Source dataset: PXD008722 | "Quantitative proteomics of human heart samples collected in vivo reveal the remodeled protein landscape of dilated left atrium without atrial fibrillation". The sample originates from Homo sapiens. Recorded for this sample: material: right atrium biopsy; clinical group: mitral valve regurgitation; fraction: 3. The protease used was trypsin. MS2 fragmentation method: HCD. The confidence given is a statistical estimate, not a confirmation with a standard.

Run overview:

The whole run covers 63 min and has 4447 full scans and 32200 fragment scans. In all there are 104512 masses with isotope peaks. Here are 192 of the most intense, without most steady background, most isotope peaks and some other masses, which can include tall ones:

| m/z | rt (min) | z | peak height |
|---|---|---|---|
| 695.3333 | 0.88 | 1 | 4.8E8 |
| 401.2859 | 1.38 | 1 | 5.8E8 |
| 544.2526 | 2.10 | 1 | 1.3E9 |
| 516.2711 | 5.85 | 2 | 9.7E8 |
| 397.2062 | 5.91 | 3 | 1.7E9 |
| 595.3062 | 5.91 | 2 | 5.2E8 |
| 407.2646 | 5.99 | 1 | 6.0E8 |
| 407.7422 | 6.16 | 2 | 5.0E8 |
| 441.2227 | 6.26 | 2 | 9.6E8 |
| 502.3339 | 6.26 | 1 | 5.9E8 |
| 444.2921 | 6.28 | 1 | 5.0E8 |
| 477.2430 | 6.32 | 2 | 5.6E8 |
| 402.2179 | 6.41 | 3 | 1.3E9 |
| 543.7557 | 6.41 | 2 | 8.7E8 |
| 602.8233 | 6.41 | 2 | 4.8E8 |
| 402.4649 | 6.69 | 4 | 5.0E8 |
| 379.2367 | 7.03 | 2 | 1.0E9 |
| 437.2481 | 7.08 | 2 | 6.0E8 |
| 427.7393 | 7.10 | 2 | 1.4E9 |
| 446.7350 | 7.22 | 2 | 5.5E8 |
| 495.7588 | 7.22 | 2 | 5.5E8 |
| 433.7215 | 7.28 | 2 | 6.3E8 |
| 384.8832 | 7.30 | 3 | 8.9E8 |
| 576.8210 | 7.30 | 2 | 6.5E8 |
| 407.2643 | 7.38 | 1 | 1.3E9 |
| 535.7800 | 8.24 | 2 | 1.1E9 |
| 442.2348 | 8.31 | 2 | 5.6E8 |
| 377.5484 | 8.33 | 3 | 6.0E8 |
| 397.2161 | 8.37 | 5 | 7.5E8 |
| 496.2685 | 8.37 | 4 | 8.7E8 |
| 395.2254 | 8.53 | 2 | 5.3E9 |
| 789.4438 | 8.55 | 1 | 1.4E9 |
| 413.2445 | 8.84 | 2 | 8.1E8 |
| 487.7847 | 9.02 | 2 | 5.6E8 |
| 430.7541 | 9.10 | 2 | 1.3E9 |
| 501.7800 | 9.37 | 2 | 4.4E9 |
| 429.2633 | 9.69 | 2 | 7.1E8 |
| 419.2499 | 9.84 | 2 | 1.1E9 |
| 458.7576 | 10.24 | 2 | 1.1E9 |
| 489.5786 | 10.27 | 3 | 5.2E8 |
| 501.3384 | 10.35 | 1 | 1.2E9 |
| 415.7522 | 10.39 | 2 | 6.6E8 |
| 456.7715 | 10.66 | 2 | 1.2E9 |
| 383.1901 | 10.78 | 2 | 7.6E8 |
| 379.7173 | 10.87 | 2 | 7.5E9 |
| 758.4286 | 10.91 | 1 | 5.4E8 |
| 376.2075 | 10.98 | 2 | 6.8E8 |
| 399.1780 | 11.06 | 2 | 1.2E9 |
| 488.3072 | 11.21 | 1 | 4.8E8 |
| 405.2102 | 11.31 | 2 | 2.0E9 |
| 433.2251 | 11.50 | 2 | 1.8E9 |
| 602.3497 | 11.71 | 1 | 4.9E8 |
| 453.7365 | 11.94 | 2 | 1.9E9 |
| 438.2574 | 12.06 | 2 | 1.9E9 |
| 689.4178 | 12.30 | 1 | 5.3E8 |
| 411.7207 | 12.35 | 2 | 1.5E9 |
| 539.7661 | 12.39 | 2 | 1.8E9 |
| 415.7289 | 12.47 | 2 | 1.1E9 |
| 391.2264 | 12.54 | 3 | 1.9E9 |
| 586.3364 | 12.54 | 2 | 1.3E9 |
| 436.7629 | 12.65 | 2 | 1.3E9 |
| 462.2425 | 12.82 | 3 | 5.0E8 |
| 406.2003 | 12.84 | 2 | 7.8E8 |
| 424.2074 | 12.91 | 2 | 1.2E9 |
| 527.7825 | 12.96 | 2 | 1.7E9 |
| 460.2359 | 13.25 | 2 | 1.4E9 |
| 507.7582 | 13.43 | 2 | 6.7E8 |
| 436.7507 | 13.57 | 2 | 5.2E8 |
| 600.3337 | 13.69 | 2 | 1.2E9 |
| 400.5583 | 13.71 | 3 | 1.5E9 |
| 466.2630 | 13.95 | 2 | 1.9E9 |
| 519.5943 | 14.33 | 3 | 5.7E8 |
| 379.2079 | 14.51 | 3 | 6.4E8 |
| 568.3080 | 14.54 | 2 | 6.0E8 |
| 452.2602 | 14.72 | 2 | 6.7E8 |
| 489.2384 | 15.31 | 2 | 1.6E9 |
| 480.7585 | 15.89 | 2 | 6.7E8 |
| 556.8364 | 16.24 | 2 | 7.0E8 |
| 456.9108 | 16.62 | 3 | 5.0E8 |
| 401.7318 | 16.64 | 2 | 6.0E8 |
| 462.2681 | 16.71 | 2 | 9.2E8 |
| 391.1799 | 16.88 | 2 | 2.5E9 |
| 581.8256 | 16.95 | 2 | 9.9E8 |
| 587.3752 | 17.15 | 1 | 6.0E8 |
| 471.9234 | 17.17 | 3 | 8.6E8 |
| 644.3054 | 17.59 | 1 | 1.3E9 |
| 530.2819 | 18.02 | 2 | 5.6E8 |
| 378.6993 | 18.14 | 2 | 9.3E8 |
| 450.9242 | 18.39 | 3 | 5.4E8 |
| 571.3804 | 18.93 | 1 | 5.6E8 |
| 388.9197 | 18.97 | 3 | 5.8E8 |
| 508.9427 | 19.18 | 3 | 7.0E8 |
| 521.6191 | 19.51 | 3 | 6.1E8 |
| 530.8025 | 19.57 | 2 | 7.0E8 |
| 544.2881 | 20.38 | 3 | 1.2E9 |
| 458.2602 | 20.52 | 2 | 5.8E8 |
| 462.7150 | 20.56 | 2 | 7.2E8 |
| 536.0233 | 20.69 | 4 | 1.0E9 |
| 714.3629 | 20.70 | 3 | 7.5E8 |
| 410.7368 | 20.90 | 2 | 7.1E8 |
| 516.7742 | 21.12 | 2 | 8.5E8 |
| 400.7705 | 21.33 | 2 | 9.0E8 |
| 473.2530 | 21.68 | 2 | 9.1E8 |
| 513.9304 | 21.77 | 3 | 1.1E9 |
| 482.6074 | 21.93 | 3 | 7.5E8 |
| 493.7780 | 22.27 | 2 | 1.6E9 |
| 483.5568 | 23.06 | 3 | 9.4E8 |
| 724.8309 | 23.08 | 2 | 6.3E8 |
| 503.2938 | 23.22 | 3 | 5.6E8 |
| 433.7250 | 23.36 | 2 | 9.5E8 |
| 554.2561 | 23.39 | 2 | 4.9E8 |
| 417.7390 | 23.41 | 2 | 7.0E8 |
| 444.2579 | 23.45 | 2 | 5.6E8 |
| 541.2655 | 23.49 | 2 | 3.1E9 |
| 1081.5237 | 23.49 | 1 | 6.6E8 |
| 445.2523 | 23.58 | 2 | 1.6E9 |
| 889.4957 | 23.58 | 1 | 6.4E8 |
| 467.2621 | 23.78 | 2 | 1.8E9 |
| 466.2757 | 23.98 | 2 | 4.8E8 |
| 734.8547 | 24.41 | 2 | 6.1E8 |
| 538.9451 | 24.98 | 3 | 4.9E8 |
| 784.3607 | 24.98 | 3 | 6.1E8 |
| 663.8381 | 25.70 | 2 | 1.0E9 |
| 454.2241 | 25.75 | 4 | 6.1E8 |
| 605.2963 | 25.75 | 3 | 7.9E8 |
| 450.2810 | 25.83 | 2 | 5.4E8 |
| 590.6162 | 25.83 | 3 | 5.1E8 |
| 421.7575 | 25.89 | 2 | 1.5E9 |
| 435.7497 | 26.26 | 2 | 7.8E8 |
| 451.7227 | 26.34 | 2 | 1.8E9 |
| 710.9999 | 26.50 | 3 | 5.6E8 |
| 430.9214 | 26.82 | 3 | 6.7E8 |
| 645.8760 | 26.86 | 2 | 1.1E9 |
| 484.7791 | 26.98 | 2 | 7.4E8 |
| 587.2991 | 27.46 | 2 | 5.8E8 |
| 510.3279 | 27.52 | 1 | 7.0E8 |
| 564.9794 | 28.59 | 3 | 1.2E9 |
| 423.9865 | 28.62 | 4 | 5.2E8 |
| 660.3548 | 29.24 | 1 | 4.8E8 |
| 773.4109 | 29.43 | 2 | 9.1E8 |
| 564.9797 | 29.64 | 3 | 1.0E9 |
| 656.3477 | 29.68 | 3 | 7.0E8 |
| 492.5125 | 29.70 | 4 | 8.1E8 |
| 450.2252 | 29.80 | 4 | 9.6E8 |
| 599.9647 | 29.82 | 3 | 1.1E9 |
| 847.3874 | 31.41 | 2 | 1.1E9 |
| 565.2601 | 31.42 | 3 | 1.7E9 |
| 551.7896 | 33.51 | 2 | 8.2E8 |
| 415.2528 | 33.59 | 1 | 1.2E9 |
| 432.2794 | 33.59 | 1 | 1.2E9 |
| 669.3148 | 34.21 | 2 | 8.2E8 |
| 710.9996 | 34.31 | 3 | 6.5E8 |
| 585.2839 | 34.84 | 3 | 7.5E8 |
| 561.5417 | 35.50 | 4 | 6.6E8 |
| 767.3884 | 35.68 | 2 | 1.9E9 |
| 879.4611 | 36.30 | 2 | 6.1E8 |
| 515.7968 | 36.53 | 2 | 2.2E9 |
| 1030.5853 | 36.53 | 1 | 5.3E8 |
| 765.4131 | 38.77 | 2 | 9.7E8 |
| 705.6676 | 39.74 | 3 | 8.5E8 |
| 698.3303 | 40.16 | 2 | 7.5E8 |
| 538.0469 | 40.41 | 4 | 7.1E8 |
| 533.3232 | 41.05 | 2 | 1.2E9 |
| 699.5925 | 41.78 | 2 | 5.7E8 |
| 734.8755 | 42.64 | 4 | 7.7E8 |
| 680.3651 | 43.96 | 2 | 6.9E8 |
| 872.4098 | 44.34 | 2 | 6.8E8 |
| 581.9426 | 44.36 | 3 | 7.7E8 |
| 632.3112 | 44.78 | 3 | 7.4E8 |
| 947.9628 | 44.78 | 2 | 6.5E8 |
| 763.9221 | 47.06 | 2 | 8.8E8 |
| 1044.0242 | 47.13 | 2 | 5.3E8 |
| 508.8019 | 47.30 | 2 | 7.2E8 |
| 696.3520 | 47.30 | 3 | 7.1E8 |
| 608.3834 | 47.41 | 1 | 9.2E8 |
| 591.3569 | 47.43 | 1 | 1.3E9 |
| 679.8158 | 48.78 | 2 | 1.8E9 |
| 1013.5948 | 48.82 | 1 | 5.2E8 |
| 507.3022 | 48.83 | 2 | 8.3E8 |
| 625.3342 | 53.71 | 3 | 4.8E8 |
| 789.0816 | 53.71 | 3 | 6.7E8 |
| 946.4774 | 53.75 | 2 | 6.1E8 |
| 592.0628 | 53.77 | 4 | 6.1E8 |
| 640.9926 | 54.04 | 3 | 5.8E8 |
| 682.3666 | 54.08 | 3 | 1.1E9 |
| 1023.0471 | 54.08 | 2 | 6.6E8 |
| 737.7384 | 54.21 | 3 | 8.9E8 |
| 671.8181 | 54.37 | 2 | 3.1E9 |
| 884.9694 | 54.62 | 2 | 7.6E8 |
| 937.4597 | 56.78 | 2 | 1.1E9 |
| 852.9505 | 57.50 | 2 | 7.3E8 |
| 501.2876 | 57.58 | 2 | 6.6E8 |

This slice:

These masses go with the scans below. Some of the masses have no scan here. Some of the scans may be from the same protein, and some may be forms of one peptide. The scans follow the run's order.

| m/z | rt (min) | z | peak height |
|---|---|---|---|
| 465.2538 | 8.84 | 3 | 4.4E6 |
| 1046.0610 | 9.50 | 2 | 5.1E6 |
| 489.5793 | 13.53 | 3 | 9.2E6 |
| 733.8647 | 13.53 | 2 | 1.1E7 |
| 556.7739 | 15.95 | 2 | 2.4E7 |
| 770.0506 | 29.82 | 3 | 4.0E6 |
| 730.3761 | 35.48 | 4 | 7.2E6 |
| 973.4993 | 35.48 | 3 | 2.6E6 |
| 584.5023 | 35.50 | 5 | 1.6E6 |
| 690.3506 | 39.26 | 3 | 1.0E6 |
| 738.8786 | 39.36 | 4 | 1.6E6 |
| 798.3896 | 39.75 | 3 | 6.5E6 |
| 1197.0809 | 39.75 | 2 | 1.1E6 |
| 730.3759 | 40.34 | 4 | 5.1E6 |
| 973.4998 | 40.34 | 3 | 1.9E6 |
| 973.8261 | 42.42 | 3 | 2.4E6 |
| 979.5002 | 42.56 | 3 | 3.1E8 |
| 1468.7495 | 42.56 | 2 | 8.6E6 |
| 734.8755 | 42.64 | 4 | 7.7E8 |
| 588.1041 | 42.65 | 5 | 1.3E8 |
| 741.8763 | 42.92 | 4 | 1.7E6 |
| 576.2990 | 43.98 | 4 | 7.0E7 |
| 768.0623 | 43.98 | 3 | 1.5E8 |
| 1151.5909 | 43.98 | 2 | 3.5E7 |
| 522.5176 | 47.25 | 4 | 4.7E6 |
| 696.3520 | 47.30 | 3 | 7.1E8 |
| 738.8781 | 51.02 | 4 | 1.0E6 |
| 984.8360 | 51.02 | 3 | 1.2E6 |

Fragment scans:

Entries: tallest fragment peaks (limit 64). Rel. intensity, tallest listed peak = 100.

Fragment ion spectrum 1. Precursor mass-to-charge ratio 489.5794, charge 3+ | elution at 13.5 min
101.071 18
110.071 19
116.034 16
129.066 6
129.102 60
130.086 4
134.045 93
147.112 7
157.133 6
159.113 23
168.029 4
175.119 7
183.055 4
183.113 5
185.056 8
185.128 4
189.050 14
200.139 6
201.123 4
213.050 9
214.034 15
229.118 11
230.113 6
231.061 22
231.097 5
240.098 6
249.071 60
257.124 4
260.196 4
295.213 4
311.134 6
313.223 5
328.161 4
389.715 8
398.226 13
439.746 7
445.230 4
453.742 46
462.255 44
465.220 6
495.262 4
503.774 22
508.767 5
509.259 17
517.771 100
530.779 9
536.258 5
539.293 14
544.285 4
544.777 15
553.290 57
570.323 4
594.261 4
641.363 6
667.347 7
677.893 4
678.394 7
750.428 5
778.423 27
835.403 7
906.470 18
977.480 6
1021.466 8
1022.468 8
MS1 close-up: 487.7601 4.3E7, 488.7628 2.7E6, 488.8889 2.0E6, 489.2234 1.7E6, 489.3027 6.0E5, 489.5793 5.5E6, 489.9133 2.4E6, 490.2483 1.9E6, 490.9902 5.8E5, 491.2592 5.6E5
Proposed sequence: KALQEAHQQALDD
Match confidence: high, 99%
From: Myosin-6 (MYH6, P13533) (or a close relative)
Ions assigned:
101.071	imm. Q
110.071	imm. H
116.034	y1-H2O
134.045	y1
157.133	internal AL-CO
183.113	b2-NH3
185.128	internal AL
200.139	b2
201.123	internal LD-CO
229.118	internal LD
231.061	y2-H2O
249.071	y2
257.124	internal QQ
295.213	b3-H2O
313.223	b3
328.161	internal QQA
389.715	b7^2
445.230	b8-NH3^2
453.742	b8^2
465.220	internal AHQQ
508.767	b9-H2O^2
509.259	b9-NH3^2
517.771	b9^2
544.285	b10-H2O^2
544.777	b10-NH3^2
553.290	b10^2
570.323	b5
641.363	b6
667.347	b12^2
750.428	a7
778.423	b7
906.470	b8

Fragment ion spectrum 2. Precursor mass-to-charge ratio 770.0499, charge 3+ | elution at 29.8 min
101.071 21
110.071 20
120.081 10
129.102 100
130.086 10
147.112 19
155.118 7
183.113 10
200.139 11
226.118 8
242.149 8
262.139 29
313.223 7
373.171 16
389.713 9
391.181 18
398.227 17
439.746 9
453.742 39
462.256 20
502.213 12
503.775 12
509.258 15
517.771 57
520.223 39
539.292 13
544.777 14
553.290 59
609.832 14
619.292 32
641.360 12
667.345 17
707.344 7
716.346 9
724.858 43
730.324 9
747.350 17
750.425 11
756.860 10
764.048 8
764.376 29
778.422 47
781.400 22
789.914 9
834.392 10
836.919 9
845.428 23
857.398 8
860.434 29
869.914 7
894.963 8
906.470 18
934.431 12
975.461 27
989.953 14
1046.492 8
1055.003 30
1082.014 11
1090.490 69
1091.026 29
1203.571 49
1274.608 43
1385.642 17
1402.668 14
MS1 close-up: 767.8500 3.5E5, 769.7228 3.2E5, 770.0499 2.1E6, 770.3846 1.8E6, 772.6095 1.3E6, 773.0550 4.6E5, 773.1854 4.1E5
Compared with scan 1, the neutral mass is about 841.41 Da heavier. Shared peaks include that scan's b6, b7, b7^2, b8, b8^2, b9^2, b10^2 and b12^2. Moved by the same mass: scan 1's y1 to 975.461 (y8 here), y2 to 1090.490 (y9 here).
Proposed sequence: KALQEAHQQALDDLQVEEDK
Match confidence: high, 99%
From: Myosin-6 (MYH6, P13533)
Ions assigned:
101.071	imm. Q
110.071	imm. H
129.102	y1-H2O
130.086	y1-NH3
147.112	y1
183.113	b2-NH3
200.139	b2
242.149	internal LQ
262.139	y2
313.223	b3
373.171	y3-H2O
389.713	b7^2
391.181	y3
453.742	b8^2
502.213	y4-H2O
509.258	b9-NH3^2
517.771	b9^2
520.223	y4
544.777	b10-NH3^2
553.290	b10^2
609.832	b11^2
619.292	y5
641.360	b6
667.345	b12^2
716.346	b13-NH3^2
724.858	b13^2
730.324	y6-NH3
747.350	y6
750.425	a7
756.860	y13-H2O^2
764.048	p-H2O^3
764.376	p-NH3^3
778.422	b7
781.400	b14^2
834.392	y14^2
836.919	b15-NH3^2
845.428	b15^2
860.434	y7
869.914	y15^2
894.963	b16^2
906.470	b8
934.431	y16^2
975.461	y8
989.953	y17-NH3^2
1046.492	y18-NH3^2
1055.003	y18^2
1082.014	y19-NH3^2
1090.490	y9
1203.571	y10
1274.608	y11
1385.642	y12-NH3
1402.668	y12

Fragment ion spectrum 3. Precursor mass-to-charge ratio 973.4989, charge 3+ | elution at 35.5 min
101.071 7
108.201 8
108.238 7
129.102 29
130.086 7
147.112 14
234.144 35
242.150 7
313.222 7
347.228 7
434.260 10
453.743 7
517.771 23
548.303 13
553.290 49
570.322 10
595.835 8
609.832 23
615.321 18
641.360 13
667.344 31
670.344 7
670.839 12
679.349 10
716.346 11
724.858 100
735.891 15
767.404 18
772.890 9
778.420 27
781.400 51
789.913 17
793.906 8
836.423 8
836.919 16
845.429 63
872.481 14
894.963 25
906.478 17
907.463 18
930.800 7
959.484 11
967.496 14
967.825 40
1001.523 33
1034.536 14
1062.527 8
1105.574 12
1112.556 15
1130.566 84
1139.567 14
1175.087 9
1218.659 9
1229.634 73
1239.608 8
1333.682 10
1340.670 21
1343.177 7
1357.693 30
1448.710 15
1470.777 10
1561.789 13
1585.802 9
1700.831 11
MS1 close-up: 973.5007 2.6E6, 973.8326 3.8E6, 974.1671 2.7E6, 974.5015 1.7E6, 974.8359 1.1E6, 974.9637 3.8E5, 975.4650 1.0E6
Against scan 2, the neutral mass is about 610.35 Da heavier. Recurring here: that scan's b10^2, b11^2, b12^2, b13^2, b14^2, b15^2, b16^2 and y1. Moved by the same mass: that scan's y2 to 872.481 (y8 here), y3 to 1001.523 (y9 here), y4 to 1130.566 (y10 here), y5 to 1229.634 (y11 here), y6 to 1357.693 (y12 here).
Proposed sequence: KALQEAHQQALDDLQVEED(-h2o)KVNSLSK
Match confidence: fairly high, 85%
From: Myosin-6 (MYH6, P13533)
Ions assigned:
101.071	imm. Q
129.102	y1-H2O
130.086	y1-NH3
147.112	y1
234.144	y2
242.150	internal LQ
313.222	b3
347.228	y3
434.260	y4
453.743	b8^2
517.771	b9^2
548.303	y5
553.290	b10^2
570.322	b5
609.832	b11^2
615.321	y11^2
641.360	b6
667.344	b12^2
670.344	y12-H2O^2
670.839	y12-NH3^2
679.349	y12^2
716.346	b13-NH3^2
724.858	b13^2
735.891	y13^2
772.890	b14-NH3^2
778.420	b7
781.400	b14^2
836.423	b15-H2O^2
836.919	b15-NH3^2
845.429	b15^2
872.481	y8
894.963	b16^2
906.478	b8
907.463	y16^2
930.800	y25^3
959.484	b17^2
967.496	p-H2O^3
967.825	p-NH3^3
1001.523	y9
1034.536	b9
1062.527	y19-NH3^2
1105.574	b10
1112.556	y10-H2O
1130.566	y10
1139.567	y20^2
1175.087	y21^2
1218.659	b11
1229.634	y11
1239.608	y22^2
1333.682	b12
1340.670	y12-NH3
1343.177	b24^2
1357.693	y12
1448.710	b13
1470.777	y13
1561.789	b14
1585.802	y14
1700.831	y15

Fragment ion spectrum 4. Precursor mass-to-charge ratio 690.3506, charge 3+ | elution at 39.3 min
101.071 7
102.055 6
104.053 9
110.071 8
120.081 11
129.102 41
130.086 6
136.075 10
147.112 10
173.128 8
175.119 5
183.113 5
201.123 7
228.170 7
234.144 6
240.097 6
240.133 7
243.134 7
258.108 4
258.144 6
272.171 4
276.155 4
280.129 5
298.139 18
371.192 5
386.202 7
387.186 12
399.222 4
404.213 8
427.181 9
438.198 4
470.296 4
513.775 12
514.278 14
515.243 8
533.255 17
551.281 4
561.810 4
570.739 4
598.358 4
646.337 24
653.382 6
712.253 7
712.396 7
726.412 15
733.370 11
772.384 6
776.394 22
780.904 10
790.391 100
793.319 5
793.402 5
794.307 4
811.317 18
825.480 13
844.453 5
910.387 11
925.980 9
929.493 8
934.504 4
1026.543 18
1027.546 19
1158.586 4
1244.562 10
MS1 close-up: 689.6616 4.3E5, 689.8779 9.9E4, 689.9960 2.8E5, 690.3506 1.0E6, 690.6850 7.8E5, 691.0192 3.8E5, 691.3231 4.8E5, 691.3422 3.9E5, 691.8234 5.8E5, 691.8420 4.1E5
Proposed sequence: VKLEQQVDD(-h2o)LEGSLEQEK
Match confidence: low, 40%
Alternative assignments: VKLEQQVD(-h2o)DLEGSLEQEK (low, 40%); VKLEQQVDDLE(-h2o)GSLEQEK (very low, 5%)
Same sequence; the site is what is uncertain.
From: Myosin-6 (MYH6, P13533) (or a close relative)
Ions assigned (first sequence):
101.071	imm. Q
102.055	imm. E
129.102	y1-H2O
130.086	y1-NH3
147.112	y1
173.128	internal SL-CO
183.113	internal SL-H2O
201.123	internal SL
228.170	b2
240.097	internal EQ-H2O
243.134	internal LE
258.108	internal EQ
258.144	y2-H2O
276.155	y2
371.192	internal LEQ
386.202	y3-H2O
387.186	y3-NH3
404.213	y3
470.296	b4
515.243	y4-H2O
533.255	y4
598.358	b5
646.337	y5
726.412	b6
733.370	y6
772.384	y7-H2O
790.391	y7
825.480	b7
1244.562	y11

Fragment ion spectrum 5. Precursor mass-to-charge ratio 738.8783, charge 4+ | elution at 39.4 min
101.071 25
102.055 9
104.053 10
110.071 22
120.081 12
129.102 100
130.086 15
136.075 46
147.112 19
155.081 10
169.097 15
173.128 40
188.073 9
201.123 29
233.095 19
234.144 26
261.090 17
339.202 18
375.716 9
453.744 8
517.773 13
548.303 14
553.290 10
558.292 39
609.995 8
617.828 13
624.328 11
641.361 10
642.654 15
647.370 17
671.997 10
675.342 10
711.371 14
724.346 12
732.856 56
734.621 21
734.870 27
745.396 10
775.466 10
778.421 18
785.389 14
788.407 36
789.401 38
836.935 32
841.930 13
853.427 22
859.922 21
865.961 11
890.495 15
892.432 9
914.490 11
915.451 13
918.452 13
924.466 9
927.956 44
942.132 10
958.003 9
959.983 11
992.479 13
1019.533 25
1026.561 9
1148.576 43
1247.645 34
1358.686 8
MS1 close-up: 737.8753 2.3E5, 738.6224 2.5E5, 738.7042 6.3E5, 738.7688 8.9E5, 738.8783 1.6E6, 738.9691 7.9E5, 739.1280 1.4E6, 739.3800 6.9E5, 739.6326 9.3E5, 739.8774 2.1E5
Proposed sequence: unknown

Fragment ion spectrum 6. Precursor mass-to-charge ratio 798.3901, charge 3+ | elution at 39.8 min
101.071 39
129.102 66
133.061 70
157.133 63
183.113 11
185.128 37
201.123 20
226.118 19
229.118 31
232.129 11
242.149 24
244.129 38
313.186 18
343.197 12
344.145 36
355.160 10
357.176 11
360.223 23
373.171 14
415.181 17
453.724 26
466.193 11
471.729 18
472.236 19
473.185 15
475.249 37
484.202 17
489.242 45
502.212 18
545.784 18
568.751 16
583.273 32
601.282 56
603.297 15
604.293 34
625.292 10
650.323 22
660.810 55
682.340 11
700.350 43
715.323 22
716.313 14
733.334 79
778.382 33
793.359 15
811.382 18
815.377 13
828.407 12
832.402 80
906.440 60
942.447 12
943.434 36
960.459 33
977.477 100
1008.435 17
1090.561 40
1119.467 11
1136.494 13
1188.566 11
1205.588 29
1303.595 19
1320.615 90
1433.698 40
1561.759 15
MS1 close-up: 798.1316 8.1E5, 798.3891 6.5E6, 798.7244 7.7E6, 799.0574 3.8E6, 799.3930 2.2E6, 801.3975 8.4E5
Proposed sequence: ALQEAHQQALDDLQVEEDKVN
Match confidence: high, 99%
From: Myosin-6 (MYH6, P13533)
Ions assigned:
101.071	imm. Q
133.061	y1
157.133	a2
185.128	b2
201.123	internal LD-CO
229.118	internal LD
232.129	y2
242.149	internal LQ
244.129	internal DK
313.186	b3
343.197	y3-NH3
344.145	internal LDD
355.160	internal EDK-H2O
357.176	internal DLQ
360.223	y3
373.171	internal EDK
415.181	internal ALDD
453.724	b8^2
471.729	y8-H2O^2
472.236	internal EDKV
473.185	internal VEED
475.249	y4
489.242	b9^2
502.212	internal EEDK
545.784	b10^2
603.297	b11^2
604.293	y5
650.323	b6
660.810	b12^2
715.323	y6-H2O
716.313	y6-NH3
733.334	y6
778.382	b7
815.377	y7-NH3
832.402	y7
906.440	b8
942.447	y8-H2O
943.434	y8-NH3
960.459	y8
977.477	b9
1090.561	b10
1188.566	y10
1205.588	b11
1303.595	y11
1320.615	b12
1433.698	b13
1561.759	b14

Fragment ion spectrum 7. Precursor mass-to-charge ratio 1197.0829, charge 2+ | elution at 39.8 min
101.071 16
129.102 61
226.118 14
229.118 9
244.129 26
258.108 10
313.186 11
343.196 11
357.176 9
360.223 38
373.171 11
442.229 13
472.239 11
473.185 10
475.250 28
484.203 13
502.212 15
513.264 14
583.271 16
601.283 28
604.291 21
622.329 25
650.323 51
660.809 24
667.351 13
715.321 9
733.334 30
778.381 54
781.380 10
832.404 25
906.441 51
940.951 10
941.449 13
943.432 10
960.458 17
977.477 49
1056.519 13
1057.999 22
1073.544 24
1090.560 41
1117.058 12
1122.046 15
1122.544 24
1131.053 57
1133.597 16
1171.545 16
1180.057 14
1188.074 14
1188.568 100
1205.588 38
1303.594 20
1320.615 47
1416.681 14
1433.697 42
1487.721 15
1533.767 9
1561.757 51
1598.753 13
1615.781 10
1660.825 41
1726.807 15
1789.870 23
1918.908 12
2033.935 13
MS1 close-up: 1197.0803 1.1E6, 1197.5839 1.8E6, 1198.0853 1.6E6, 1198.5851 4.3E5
The same neutral mass as scan 6, at another charge and at about the same time. Shared peaks include scan 6's y3, y4, y5, y6, y7, y8, y10 and y11.
Proposed sequence: ALQEAHQQALDDLQVEEDKVN
Match confidence: high, 99%
From: Myosin-6 (MYH6, P13533)
Ions assigned:
101.071	imm. Q
229.118	internal LD
244.129	internal DK
258.108	internal QE
313.186	b3
343.196	y3-NH3
357.176	internal DLQ
360.223	y3
373.171	internal EDK
442.229	b4
472.239	internal EDKV
473.185	internal VEED
475.250	y4
502.212	internal EEDK
513.264	b5
604.291	y5
622.329	a6
650.323	b6
660.809	b12^2
715.321	y6-H2O
733.334	y6
778.381	b7
781.380	b14^2
832.404	y7
906.441	b8
940.951	y16^2
941.449	y16^2 isotope
943.432	y8-NH3
960.458	y8
977.477	b9
1056.519	y9-NH3
1073.544	y9
1090.560	b10
1122.046	b20-H2O^2
1122.544	b20-NH3^2
1131.053	b20^2
1171.545	y10-NH3
1188.074	p-H2O^2
1188.568	y10
1205.588	b11
1303.594	y11
1320.615	b12
1416.681	y12
1433.697	b13
1487.721	y13
1533.767	a14
1561.757	b14
1598.753	y14-NH3
1615.781	y14
1660.825	b15
1726.807	y15-NH3
1789.870	b16
1918.908	b17
2033.935	b18

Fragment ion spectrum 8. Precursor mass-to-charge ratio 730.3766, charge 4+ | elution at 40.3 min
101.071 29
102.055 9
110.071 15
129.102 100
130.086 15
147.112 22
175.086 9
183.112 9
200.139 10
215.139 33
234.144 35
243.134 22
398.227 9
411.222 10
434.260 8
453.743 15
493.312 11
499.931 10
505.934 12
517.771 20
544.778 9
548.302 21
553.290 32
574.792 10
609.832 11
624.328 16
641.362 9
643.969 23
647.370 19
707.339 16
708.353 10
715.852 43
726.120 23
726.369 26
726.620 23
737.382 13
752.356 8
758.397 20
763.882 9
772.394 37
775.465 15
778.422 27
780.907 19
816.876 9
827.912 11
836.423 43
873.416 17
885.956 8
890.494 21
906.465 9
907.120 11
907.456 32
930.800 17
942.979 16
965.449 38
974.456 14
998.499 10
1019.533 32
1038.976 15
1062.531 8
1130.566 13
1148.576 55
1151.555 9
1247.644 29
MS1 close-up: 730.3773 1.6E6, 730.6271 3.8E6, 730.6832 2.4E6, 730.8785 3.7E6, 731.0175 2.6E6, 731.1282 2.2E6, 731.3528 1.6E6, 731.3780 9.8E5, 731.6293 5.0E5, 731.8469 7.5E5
Proposed sequence: KALQEAHQQALD(-h2o)DLQVEEDKVNSLSK
Match confidence: low, 45%
Alternative assignments: KALQEAHQQALDD(-h2o)LQVEEDKVNSLSK (low, 45%)
Same sequence; the site is what is uncertain.
From: Myosin-6 (MYH6, P13533)
Ions assigned (first sequence):
101.071	imm. Q
102.055	imm. E
110.071	imm. H
129.102	y1-H2O
130.086	y1-NH3
147.112	y1
183.112	b2-NH3
200.139	b2
234.144	y2
434.260	y4
453.743	b8^2
517.771	b9^2
544.778	b10-NH3^2
548.302	y5
553.290	b10^2
574.792	y10^2
609.832	b11^2
624.328	y11^2
641.362	b6
647.370	y6
707.339	b13-NH3^2
715.852	b13^2
726.120	p-NH3^4
726.369	p-NH3^4 isotope
726.620	p-NH3^4 2nd isotope
763.882	b14-NH3^2
772.394	b14^2
775.465	y7
778.422	b7
827.912	b15-NH3^2
836.423	b15^2
885.956	b16^2
890.494	y8
907.120	y24^3
907.456	y16^2
930.800	y25^3
942.979	y17^2
998.499	y18-NH3^2
1019.533	y9
1062.531	y19-NH3^2
1130.566	y10-H2O
1148.576	y10
1247.644	y11

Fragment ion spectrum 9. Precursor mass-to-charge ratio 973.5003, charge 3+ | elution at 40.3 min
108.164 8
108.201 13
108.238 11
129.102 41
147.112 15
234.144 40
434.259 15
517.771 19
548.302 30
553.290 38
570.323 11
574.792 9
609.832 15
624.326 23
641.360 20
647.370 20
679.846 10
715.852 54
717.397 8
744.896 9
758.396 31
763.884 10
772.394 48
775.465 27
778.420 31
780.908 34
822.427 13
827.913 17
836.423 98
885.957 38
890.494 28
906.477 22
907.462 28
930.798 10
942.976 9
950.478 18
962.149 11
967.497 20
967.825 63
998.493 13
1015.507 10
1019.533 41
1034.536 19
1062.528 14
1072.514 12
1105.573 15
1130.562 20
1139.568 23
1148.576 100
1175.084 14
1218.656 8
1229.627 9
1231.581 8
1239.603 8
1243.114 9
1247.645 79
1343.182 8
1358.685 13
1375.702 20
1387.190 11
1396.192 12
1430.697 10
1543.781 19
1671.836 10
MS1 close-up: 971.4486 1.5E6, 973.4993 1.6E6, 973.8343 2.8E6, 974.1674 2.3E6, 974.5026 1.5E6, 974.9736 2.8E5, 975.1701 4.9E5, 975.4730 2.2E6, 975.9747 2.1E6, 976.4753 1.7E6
Proposed sequence: KALQEAHQQALD(-h2o)DLQVEEDKVNSLSK
Match confidence: low, 45%
Alternative assignments: KALQEAHQQALDD(-h2o)LQVEEDKVNSLSK (low, 45%)
Same sequence; the site is what is uncertain.
From: Myosin-6 (MYH6, P13533)
Ions assigned (first sequence):
129.102	y1-H2O
147.112	y1
234.144	y2
434.259	y4
517.771	b9^2
548.302	y5
553.290	b10^2
570.323	b5
574.792	y10^2
609.832	b11^2
624.326	y11^2
641.360	b6
647.370	y6
679.846	y12-NH3^2
715.852	b13^2
744.896	y13^2
763.884	b14-NH3^2
772.394	b14^2
775.465	y7
778.420	b7
827.913	b15-NH3^2
836.423	b15^2
885.957	b16^2
890.494	y8
906.477	b8
907.462	y16^2
930.798	y25^3
942.976	y17^2
950.478	b17^2
967.497	p-H2O^3
967.825	p-NH3^3
998.493	y18-NH3^2
1019.533	y9
1034.536	b9
1062.528	y19-NH3^2
1072.514	b19^2
1105.573	b10
1130.562	y10-H2O
1139.568	y20^2
1148.576	y10
1175.084	y21^2
1218.656	b11
1229.627	y11-H2O
1239.603	y22^2
1243.114	b22^2
1247.645	y11
1343.182	b24^2
1358.685	y12-NH3
1375.702	y12
1387.190	y25-NH3^2
1430.697	b13
1543.781	b14
1671.836	b15

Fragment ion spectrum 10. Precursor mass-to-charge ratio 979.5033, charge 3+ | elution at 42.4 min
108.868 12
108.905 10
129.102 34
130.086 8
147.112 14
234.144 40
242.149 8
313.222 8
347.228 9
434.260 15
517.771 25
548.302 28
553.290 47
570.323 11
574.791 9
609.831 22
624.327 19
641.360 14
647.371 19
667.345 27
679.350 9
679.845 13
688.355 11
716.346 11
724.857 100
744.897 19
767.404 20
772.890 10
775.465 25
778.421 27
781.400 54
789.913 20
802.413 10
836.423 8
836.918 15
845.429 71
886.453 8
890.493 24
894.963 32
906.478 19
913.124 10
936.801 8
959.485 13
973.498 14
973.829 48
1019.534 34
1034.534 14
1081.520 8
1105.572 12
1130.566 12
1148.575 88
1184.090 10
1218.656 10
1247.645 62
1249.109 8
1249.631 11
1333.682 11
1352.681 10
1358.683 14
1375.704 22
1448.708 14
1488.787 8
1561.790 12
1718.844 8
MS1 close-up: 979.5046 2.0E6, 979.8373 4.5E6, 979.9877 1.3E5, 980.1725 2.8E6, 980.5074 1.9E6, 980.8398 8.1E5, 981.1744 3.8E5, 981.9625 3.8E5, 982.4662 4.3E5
Against scan 3, this peptide measures about 18.01 Da heavier. The peaks in common include scan 3's b15^2, b16^2, b17^2, y1, y2, y3, y4 and y5. Moved by the same mass, divided by the ion's charge: scan 3's y8 to 890.493, y9 to 1019.534, y10 to 1148.575, y11 to 1247.645, y11^2 to 624.327.
Proposed sequence: KALQEAHQQALDDLQVEEDKVNSLSK
Match confidence: high, 99%
From: Myosin-6 (MYH6, P13533)
Ions assigned:
129.102	y1-H2O
130.086	y1-NH3
147.112	y1
234.144	y2
242.149	internal LQ
313.222	b3
347.228	y3
434.260	y4
517.771	b9^2
548.302	y5
553.290	b10^2
570.323	b5
574.791	y10^2
609.831	b11^2
624.327	y11^2
641.360	b6
647.371	y6
667.345	b12^2
679.350	y12-H2O^2
679.845	y12-NH3^2
688.355	y12^2
716.346	b13-NH3^2
724.857	b13^2
744.897	y13^2
772.890	b14-NH3^2
775.465	y7
778.421	b7
781.400	b14^2
802.413	y14^2
836.423	b15-H2O^2
836.918	b15-NH3^2
845.429	b15^2
886.453	b16-NH3^2
890.493	y8
894.963	b16^2
906.478	b8
913.124	y24^3
936.801	y25^3
959.485	b17^2
973.498	p-H2O^3
973.829	p-NH3^3
1019.534	y9
1034.534	b9
1081.520	b19^2
1105.572	b10
1130.566	y10-H2O
1148.575	y10
1184.090	y21^2
1218.656	b11
1247.645	y11
1333.682	b12
1358.683	y12-NH3
1375.704	y12
1448.708	b13
1488.787	y13
1561.790	b14
1718.844	y15

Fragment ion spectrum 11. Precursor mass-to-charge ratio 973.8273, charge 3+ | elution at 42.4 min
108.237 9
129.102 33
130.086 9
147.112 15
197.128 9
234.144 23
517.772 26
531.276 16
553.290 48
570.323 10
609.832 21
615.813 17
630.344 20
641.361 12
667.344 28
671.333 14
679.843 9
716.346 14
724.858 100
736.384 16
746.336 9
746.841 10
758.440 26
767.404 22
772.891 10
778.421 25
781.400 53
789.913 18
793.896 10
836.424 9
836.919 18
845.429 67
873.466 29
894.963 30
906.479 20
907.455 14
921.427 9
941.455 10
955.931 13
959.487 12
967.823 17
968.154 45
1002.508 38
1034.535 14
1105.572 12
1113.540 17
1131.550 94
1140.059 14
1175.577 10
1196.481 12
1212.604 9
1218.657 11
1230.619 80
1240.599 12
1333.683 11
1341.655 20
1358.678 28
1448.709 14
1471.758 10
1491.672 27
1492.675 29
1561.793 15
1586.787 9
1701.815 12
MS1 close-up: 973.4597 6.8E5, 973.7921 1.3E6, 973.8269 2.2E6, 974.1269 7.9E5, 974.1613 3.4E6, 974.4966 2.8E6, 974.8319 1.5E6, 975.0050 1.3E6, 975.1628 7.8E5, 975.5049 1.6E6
Relative to scan 10, the neutral mass is about 17.03 Da lighter. Shared peaks include scan 10's b13^2, b14, b14^2, b15^2, b16^2, b17^2, y1 and y2. Moved by the same mass: that scan's y5 to 531.276, y6 to 630.344, y7 to 758.440, y8 to 873.466, y9 to 1002.508.
Proposed sequence: KALQEAHQQALDDLQVEEDKVN(-nh3)SLSK
Match confidence: medium, 70%
From: Myosin-6 (MYH6, P13533), if the peptide is right
Ions assigned:
129.102	y1-H2O
130.086	y1-NH3
147.112	y1
234.144	y2
517.772	b9^2
531.276	y5
553.290	b10^2
570.323	b5
609.832	b11^2
615.813	y11^2
630.344	y6
641.361	b6
667.344	b12^2
671.333	y12-NH3^2
679.843	y12^2
716.346	b13-NH3^2
724.858	b13^2
736.384	y13^2
758.440	y7
772.891	b14-NH3^2
778.421	b7
781.400	b14^2
793.896	y14^2
836.424	b15-H2O^2
836.919	b15-NH3^2
845.429	b15^2
873.466	y8
894.963	b16^2
906.479	b8
907.455	y24^3
959.487	b17^2
967.823	p-H2O^3
968.154	p-NH3^3
1002.508	y9
1034.535	b9
1105.572	b10
1113.540	y10-H2O
1131.550	y10
1140.059	y20^2
1175.577	y21^2
1212.604	y11-H2O
1218.657	b11
1230.619	y11
1333.683	b12
1341.655	y12-NH3
1358.678	y12
1448.709	b13
1471.758	y13
1561.793	b14
1586.787	y14
1701.815	y15

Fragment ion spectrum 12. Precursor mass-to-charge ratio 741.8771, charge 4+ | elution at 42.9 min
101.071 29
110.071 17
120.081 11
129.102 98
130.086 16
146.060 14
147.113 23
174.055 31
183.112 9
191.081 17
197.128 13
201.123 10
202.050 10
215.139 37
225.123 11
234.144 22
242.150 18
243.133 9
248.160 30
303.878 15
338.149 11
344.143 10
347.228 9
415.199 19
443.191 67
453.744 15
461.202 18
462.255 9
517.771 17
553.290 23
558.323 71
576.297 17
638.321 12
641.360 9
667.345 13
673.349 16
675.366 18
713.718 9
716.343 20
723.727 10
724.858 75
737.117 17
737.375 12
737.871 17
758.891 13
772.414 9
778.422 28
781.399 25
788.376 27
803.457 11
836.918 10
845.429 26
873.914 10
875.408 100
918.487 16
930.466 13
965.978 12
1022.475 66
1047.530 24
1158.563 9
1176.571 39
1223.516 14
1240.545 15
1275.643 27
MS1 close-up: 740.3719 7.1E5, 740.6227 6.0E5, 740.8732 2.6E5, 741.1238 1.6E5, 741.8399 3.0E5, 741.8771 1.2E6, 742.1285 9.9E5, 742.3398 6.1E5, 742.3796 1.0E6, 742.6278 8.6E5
Compared with scan 10, this peptide measures about 27.99 Da heavier. Shared peaks include scan 10's b10^2, b12^2, b13^2, b14^2, b15^2, y1, y2 and y3. Moved by the same mass: scan 10's y4 to 462.255, y5 to 576.297, y6 to 675.366, y7 to 803.457, y8 to 918.487.
Proposed sequence: KALQEAHQQALDDLQVEEDKVNS(fo)LSK
Match confidence: fairly high, 90%
From: Myosin-6 (MYH6, P13533)
Ions assigned:
101.071	imm. Q
110.071	imm. H
129.102	y1-H2O
130.086	y1-NH3
147.113	y1
183.112	b2-NH3
201.123	internal LS
234.144	y2
242.150	internal LQ
344.143	internal LDD
347.228	y3
453.744	b8^2
462.255	y4
517.771	b9^2
553.290	b10^2
576.297	y5
638.321	y11^2
641.360	b6
667.345	b12^2
675.366	y6
716.343	b13-NH3^2
724.858	b13^2
737.375	p-H2O^4
758.891	y13^2
778.422	b7
781.399	b14^2
803.457	y7
836.918	b15-NH3^2
845.429	b15^2
873.914	y15^2
918.487	y8
930.466	y16^2
965.978	y17^2
1047.530	y9
1158.563	y10-H2O
1176.571	y10
1275.643	y11

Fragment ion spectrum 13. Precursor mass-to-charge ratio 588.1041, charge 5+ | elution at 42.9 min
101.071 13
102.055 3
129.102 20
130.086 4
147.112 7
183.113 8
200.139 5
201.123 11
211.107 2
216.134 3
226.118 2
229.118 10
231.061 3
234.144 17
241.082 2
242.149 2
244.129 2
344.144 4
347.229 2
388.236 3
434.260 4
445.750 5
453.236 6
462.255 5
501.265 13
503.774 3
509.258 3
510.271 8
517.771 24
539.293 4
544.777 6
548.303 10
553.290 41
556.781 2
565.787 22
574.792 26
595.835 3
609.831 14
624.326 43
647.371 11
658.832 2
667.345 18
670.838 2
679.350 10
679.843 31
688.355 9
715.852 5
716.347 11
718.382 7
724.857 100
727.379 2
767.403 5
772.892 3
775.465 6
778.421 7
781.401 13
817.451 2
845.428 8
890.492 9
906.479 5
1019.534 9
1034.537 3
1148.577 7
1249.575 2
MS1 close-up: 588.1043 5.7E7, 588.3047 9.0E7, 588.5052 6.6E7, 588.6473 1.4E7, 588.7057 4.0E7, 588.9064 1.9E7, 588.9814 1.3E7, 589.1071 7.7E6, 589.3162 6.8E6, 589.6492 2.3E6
The same neutral mass as scan 10, in a different charge state. The peaks in common include that scan's y6, y7, y8, y9, y10, y10^2, y11^2 and y12^2.
Proposed sequence: KALQEAHQQALDDLQVEEDKVNSLSK
Match confidence: high, 99%
From: Myosin-6 (MYH6, P13533)
Ions assigned:
101.071	imm. Q
102.055	imm. E
129.102	y1-H2O
130.086	y1-NH3
147.112	y1
183.113	b2-NH3
200.139	b2
201.123	internal SL
216.134	y2-H2O
229.118	internal LD
231.061	internal DD
234.144	y2
242.149	internal LQ
244.129	internal DK
344.144	internal LDD
347.229	y3
388.236	y7^2
434.260	y4
445.750	y8^2
501.265	y9-H2O^2
509.258	b9-NH3^2
510.271	y9^2
517.771	b9^2
544.777	b10-NH3^2
548.303	y5
553.290	b10^2
565.787	y10-H2O^2
574.792	y10^2
609.831	b11^2
624.326	y11^2
647.371	y6
658.832	b12-NH3^2
667.345	b12^2
679.350	y12-H2O^2
679.843	y12-NH3^2
688.355	y12^2
715.852	b13-H2O^2
716.347	b13-NH3^2
724.857	b13^2
772.892	b14-NH3^2
775.465	y7
778.421	b7
781.401	b14^2
845.428	b15^2
890.492	y8
906.479	b8
1019.534	y9
1034.537	b9
1148.577	y10

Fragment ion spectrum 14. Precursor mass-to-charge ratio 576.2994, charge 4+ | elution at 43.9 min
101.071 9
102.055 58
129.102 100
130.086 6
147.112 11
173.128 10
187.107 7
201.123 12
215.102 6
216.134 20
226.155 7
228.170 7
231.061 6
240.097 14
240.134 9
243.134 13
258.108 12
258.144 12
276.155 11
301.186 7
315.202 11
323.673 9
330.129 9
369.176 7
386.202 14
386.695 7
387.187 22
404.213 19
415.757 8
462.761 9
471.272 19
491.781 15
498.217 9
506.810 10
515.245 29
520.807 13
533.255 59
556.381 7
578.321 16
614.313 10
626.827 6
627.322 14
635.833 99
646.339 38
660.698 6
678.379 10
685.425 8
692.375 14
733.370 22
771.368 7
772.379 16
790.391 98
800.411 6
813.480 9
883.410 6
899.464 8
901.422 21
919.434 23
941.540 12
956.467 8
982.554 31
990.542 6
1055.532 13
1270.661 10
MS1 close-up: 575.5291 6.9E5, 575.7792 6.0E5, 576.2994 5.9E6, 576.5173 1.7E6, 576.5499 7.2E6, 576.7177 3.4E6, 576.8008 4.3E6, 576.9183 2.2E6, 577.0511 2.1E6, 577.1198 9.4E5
Proposed sequence: SKVKLEQQVDDLEGSLEQEK
Match confidence: high, 99%
From: Myosin-6 (MYH6, P13533)
Ions assigned:
101.071	imm. Q
102.055	imm. E
129.102	y1-H2O
130.086	y1-NH3
147.112	y1
173.128	internal SL-CO
187.107	internal VD-CO
201.123	internal SL
215.102	internal VD
216.134	b2
228.170	internal KV
231.061	internal DD
240.097	internal EQ-H2O
243.134	internal LE
258.108	internal EQ
258.144	y2-H2O
276.155	y2
315.202	b3
323.673	y5^2
330.129	internal VDD
386.202	y3-H2O
386.695	y7-H2O^2
387.187	y3-NH3
404.213	y3
462.761	b8-NH3^2
471.272	b8^2
515.245	y4-H2O
520.807	b9^2
533.255	y4
556.381	b5
578.321	b10^2
626.827	b11-H2O^2
627.322	b11-NH3^2
635.833	b11^2
646.339	y5
685.425	b6
692.375	b12^2
733.370	y6
772.379	y7-H2O
790.391	y7
813.480	b7
901.422	y8-H2O
919.434	y8
941.540	b8
1270.661	b11

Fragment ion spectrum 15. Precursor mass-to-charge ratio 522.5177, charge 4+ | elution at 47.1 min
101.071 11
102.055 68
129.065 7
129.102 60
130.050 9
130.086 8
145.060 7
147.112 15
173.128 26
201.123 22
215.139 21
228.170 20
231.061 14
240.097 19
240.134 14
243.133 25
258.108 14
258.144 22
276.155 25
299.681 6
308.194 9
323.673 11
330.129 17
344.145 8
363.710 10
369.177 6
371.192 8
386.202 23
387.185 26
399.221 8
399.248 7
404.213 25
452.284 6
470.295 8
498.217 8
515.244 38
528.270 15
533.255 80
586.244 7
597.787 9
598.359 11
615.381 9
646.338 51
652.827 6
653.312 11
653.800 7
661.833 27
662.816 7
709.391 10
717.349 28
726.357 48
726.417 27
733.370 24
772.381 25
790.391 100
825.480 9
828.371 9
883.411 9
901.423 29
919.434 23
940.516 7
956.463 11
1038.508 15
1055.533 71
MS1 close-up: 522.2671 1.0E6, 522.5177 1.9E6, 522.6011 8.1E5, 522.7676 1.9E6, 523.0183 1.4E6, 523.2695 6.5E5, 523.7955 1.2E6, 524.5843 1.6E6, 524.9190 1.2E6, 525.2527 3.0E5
Against scan 14, the neutral mass is about 215.13 Da lighter. Recurring here: that scan's y2, y3, y4, y5, y5^2, y6, y7 and y8. Moved by the same mass, divided by the ion's charge: that scan's b6 to 470.295 (b4 here), b7 to 598.359 (b5 here), b8 to 726.417 (b6 here), b8^2 to 363.710 (b6^2 here), b11 to 1055.533 (b9 here).
Proposed sequence: VKLEQQVDDLEGSLEQEK
Match confidence: high, 99%
From: Myosin-6 (MYH6, P13533) (or a close relative)
Ions assigned:
101.071	imm. Q
102.055	imm. E
129.102	y1-H2O
130.086	y1-NH3
145.060	internal GS
147.112	y1
173.128	internal SL-CO
201.123	internal SL
215.139	internal LE-CO
228.170	b2
231.061	internal DD
240.097	internal EQ-H2O
243.133	internal LE
258.108	internal EQ
258.144	y2-H2O
276.155	y2
299.681	b5^2
323.673	y5^2
330.129	internal VDD
344.145	internal DDL
363.710	b6^2
371.192	internal LEQ
386.202	y3-H2O
387.185	y3-NH3
404.213	y3
452.284	b4-H2O
470.295	b4
515.244	y4-H2O
528.270	b9^2
533.255	y4
598.359	b5
646.338	y5
709.391	b6-NH3
726.417	b6
733.370	y6
772.381	y7-H2O
790.391	y7
825.480	b7
901.423	y8-H2O
919.434	y8
940.516	b8
1038.508	b9-NH3
1055.533	b9

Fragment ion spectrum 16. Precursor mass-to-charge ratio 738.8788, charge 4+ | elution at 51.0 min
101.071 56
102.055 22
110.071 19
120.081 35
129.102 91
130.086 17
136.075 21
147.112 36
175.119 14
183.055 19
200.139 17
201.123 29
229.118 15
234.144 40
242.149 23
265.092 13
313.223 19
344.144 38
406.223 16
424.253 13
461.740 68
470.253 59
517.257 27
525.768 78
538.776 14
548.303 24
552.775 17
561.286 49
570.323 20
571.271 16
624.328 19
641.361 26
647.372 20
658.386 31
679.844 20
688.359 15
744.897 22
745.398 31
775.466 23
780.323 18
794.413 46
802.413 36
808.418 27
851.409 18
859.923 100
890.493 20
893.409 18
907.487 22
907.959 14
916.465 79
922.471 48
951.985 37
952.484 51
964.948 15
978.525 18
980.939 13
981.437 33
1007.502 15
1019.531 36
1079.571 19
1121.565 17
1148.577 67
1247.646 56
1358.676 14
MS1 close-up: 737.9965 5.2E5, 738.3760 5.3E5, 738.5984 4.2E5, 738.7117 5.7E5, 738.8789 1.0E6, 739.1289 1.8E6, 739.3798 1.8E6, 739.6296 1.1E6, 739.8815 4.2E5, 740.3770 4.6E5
Compared with scan 10, the neutral mass is about 16.00 Da heavier. The peaks in common include scan 10's y8, y9, y10, y11, y11^2, y12^2, y13^2 and y14^2. Moved by the same mass, divided by the ion's charge: scan 10's b7 to 794.413, b8 to 922.471, b9^2 to 525.768, b10 to 1121.565, b10^2 to 561.286.
Proposed sequence: KALQEAH(ox)QQALDDLQVEEDKVNSLSK
Match confidence: fairly high, 90%
From: Myosin-6 (MYH6, P13533)
Ions assigned:
101.071	imm. Q
102.055	imm. E
110.071	imm. H
129.102	y1-H2O
130.086	y1-NH3
147.112	y1
200.139	b2
201.123	internal SL
229.118	internal LD
234.144	y2
242.149	internal LQ
313.223	b3
344.144	internal LDD
424.253	b4-NH3
461.740	b8^2
517.257	b9-NH3^2
525.768	b9^2
548.303	y5
552.775	b10-NH3^2
561.286	b10^2
570.323	b5
624.328	y11^2
641.361	b6
647.372	y6
679.844	y12-NH3^2
688.359	y12^2
744.897	y13^2
745.398	y13^2 isotope
775.466	y7
794.413	b7
802.413	y14^2
851.409	y15-NH3^2
859.923	y15^2
890.493	y8
907.959	y16-NH3^2
916.465	y16^2
922.471	b8
951.985	y17^2
952.484	y17^2 isotope
1007.502	y18-NH3^2
1019.531	y9
1121.565	b10
1148.577	y10
1247.646	y11
1358.676	y12-NH3

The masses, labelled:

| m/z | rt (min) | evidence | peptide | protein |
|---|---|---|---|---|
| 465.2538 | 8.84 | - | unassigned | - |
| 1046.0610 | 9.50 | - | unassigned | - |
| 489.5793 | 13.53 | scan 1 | KALQEAHQQALDD | MYH6 (or a close relative) |
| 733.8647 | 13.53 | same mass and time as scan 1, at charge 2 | KALQEAHQQALDD | MYH6 (or a close relative) |
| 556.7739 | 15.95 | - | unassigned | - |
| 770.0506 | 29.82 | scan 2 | KALQEAHQQALDDLQVEEDK | MYH6 |
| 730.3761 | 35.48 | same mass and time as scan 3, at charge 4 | KALQEAHQQALDDLQVEED(-h2o)KVNSLSK | MYH6 |
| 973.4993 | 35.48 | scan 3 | KALQEAHQQALDDLQVEED(-h2o)KVNSLSK | MYH6 |
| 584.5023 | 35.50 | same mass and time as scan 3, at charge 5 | KALQEAHQQALDDLQVEED(-h2o)KVNSLSK | MYH6 |
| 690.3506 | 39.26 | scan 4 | VKLEQQVDD(-h2o)LEGSLEQEK (site uncertain) | MYH6 (or a close relative) |
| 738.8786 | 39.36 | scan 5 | unassigned | - |
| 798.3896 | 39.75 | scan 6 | ALQEAHQQALDDLQVEEDKVN | MYH6 |
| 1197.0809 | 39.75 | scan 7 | ALQEAHQQALDDLQVEEDKVN | MYH6 |
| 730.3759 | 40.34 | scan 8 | KALQEAHQQALD(-h2o)DLQVEEDKVNSLSK (site uncertain) | MYH6 |
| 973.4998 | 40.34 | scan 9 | KALQEAHQQALD(-h2o)DLQVEEDKVNSLSK (site uncertain) | MYH6 |
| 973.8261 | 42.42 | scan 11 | KALQEAHQQALDDLQVEEDKVN(-nh3)SLSK (uncertain) | MYH6, if the peptide is right |
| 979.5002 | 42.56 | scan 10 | KALQEAHQQALDDLQVEEDKVNSLSK | MYH6 |
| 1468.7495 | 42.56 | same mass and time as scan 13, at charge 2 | KALQEAHQQALDDLQVEEDKVNSLSK | MYH6 |
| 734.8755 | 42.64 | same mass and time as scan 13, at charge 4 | KALQEAHQQALDDLQVEEDKVNSLSK | MYH6 |
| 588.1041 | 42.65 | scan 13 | KALQEAHQQALDDLQVEEDKVNSLSK | MYH6 |
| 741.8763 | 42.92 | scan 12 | KALQEAHQQALDDLQVEEDKVNS(fo)LSK | MYH6 |
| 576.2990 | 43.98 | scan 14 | SKVKLEQQVDDLEGSLEQEK | MYH6 |
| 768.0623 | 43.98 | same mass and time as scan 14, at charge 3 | SKVKLEQQVDDLEGSLEQEK | MYH6 |
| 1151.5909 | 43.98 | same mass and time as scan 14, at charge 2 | SKVKLEQQVDDLEGSLEQEK | MYH6 |
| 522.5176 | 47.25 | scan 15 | VKLEQQVDDLEGSLEQEK | MYH6 (or a close relative) |
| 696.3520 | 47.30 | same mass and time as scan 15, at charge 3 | VKLEQQVDDLEGSLEQEK | MYH6 (or a close relative) |
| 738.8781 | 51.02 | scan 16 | KALQEAH(ox)QQALDDLQVEEDKVNSLSK | MYH6 |
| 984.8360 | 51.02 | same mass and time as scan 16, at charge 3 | KALQEAH(ox)QQALDDLQVEEDKVNSLSK | MYH6 |

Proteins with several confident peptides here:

- Scans 1, 2, 3, 4, 6, 7, 8, 9, 10, 12, 13, 14, 15 and 16: 6 peptides of Myosin-6 (MYH6, P13533). These scans cover residues 999-1044 of its 1939 residues. 2 of the peptides could also come from a close relative. Scan 11 may belong here too.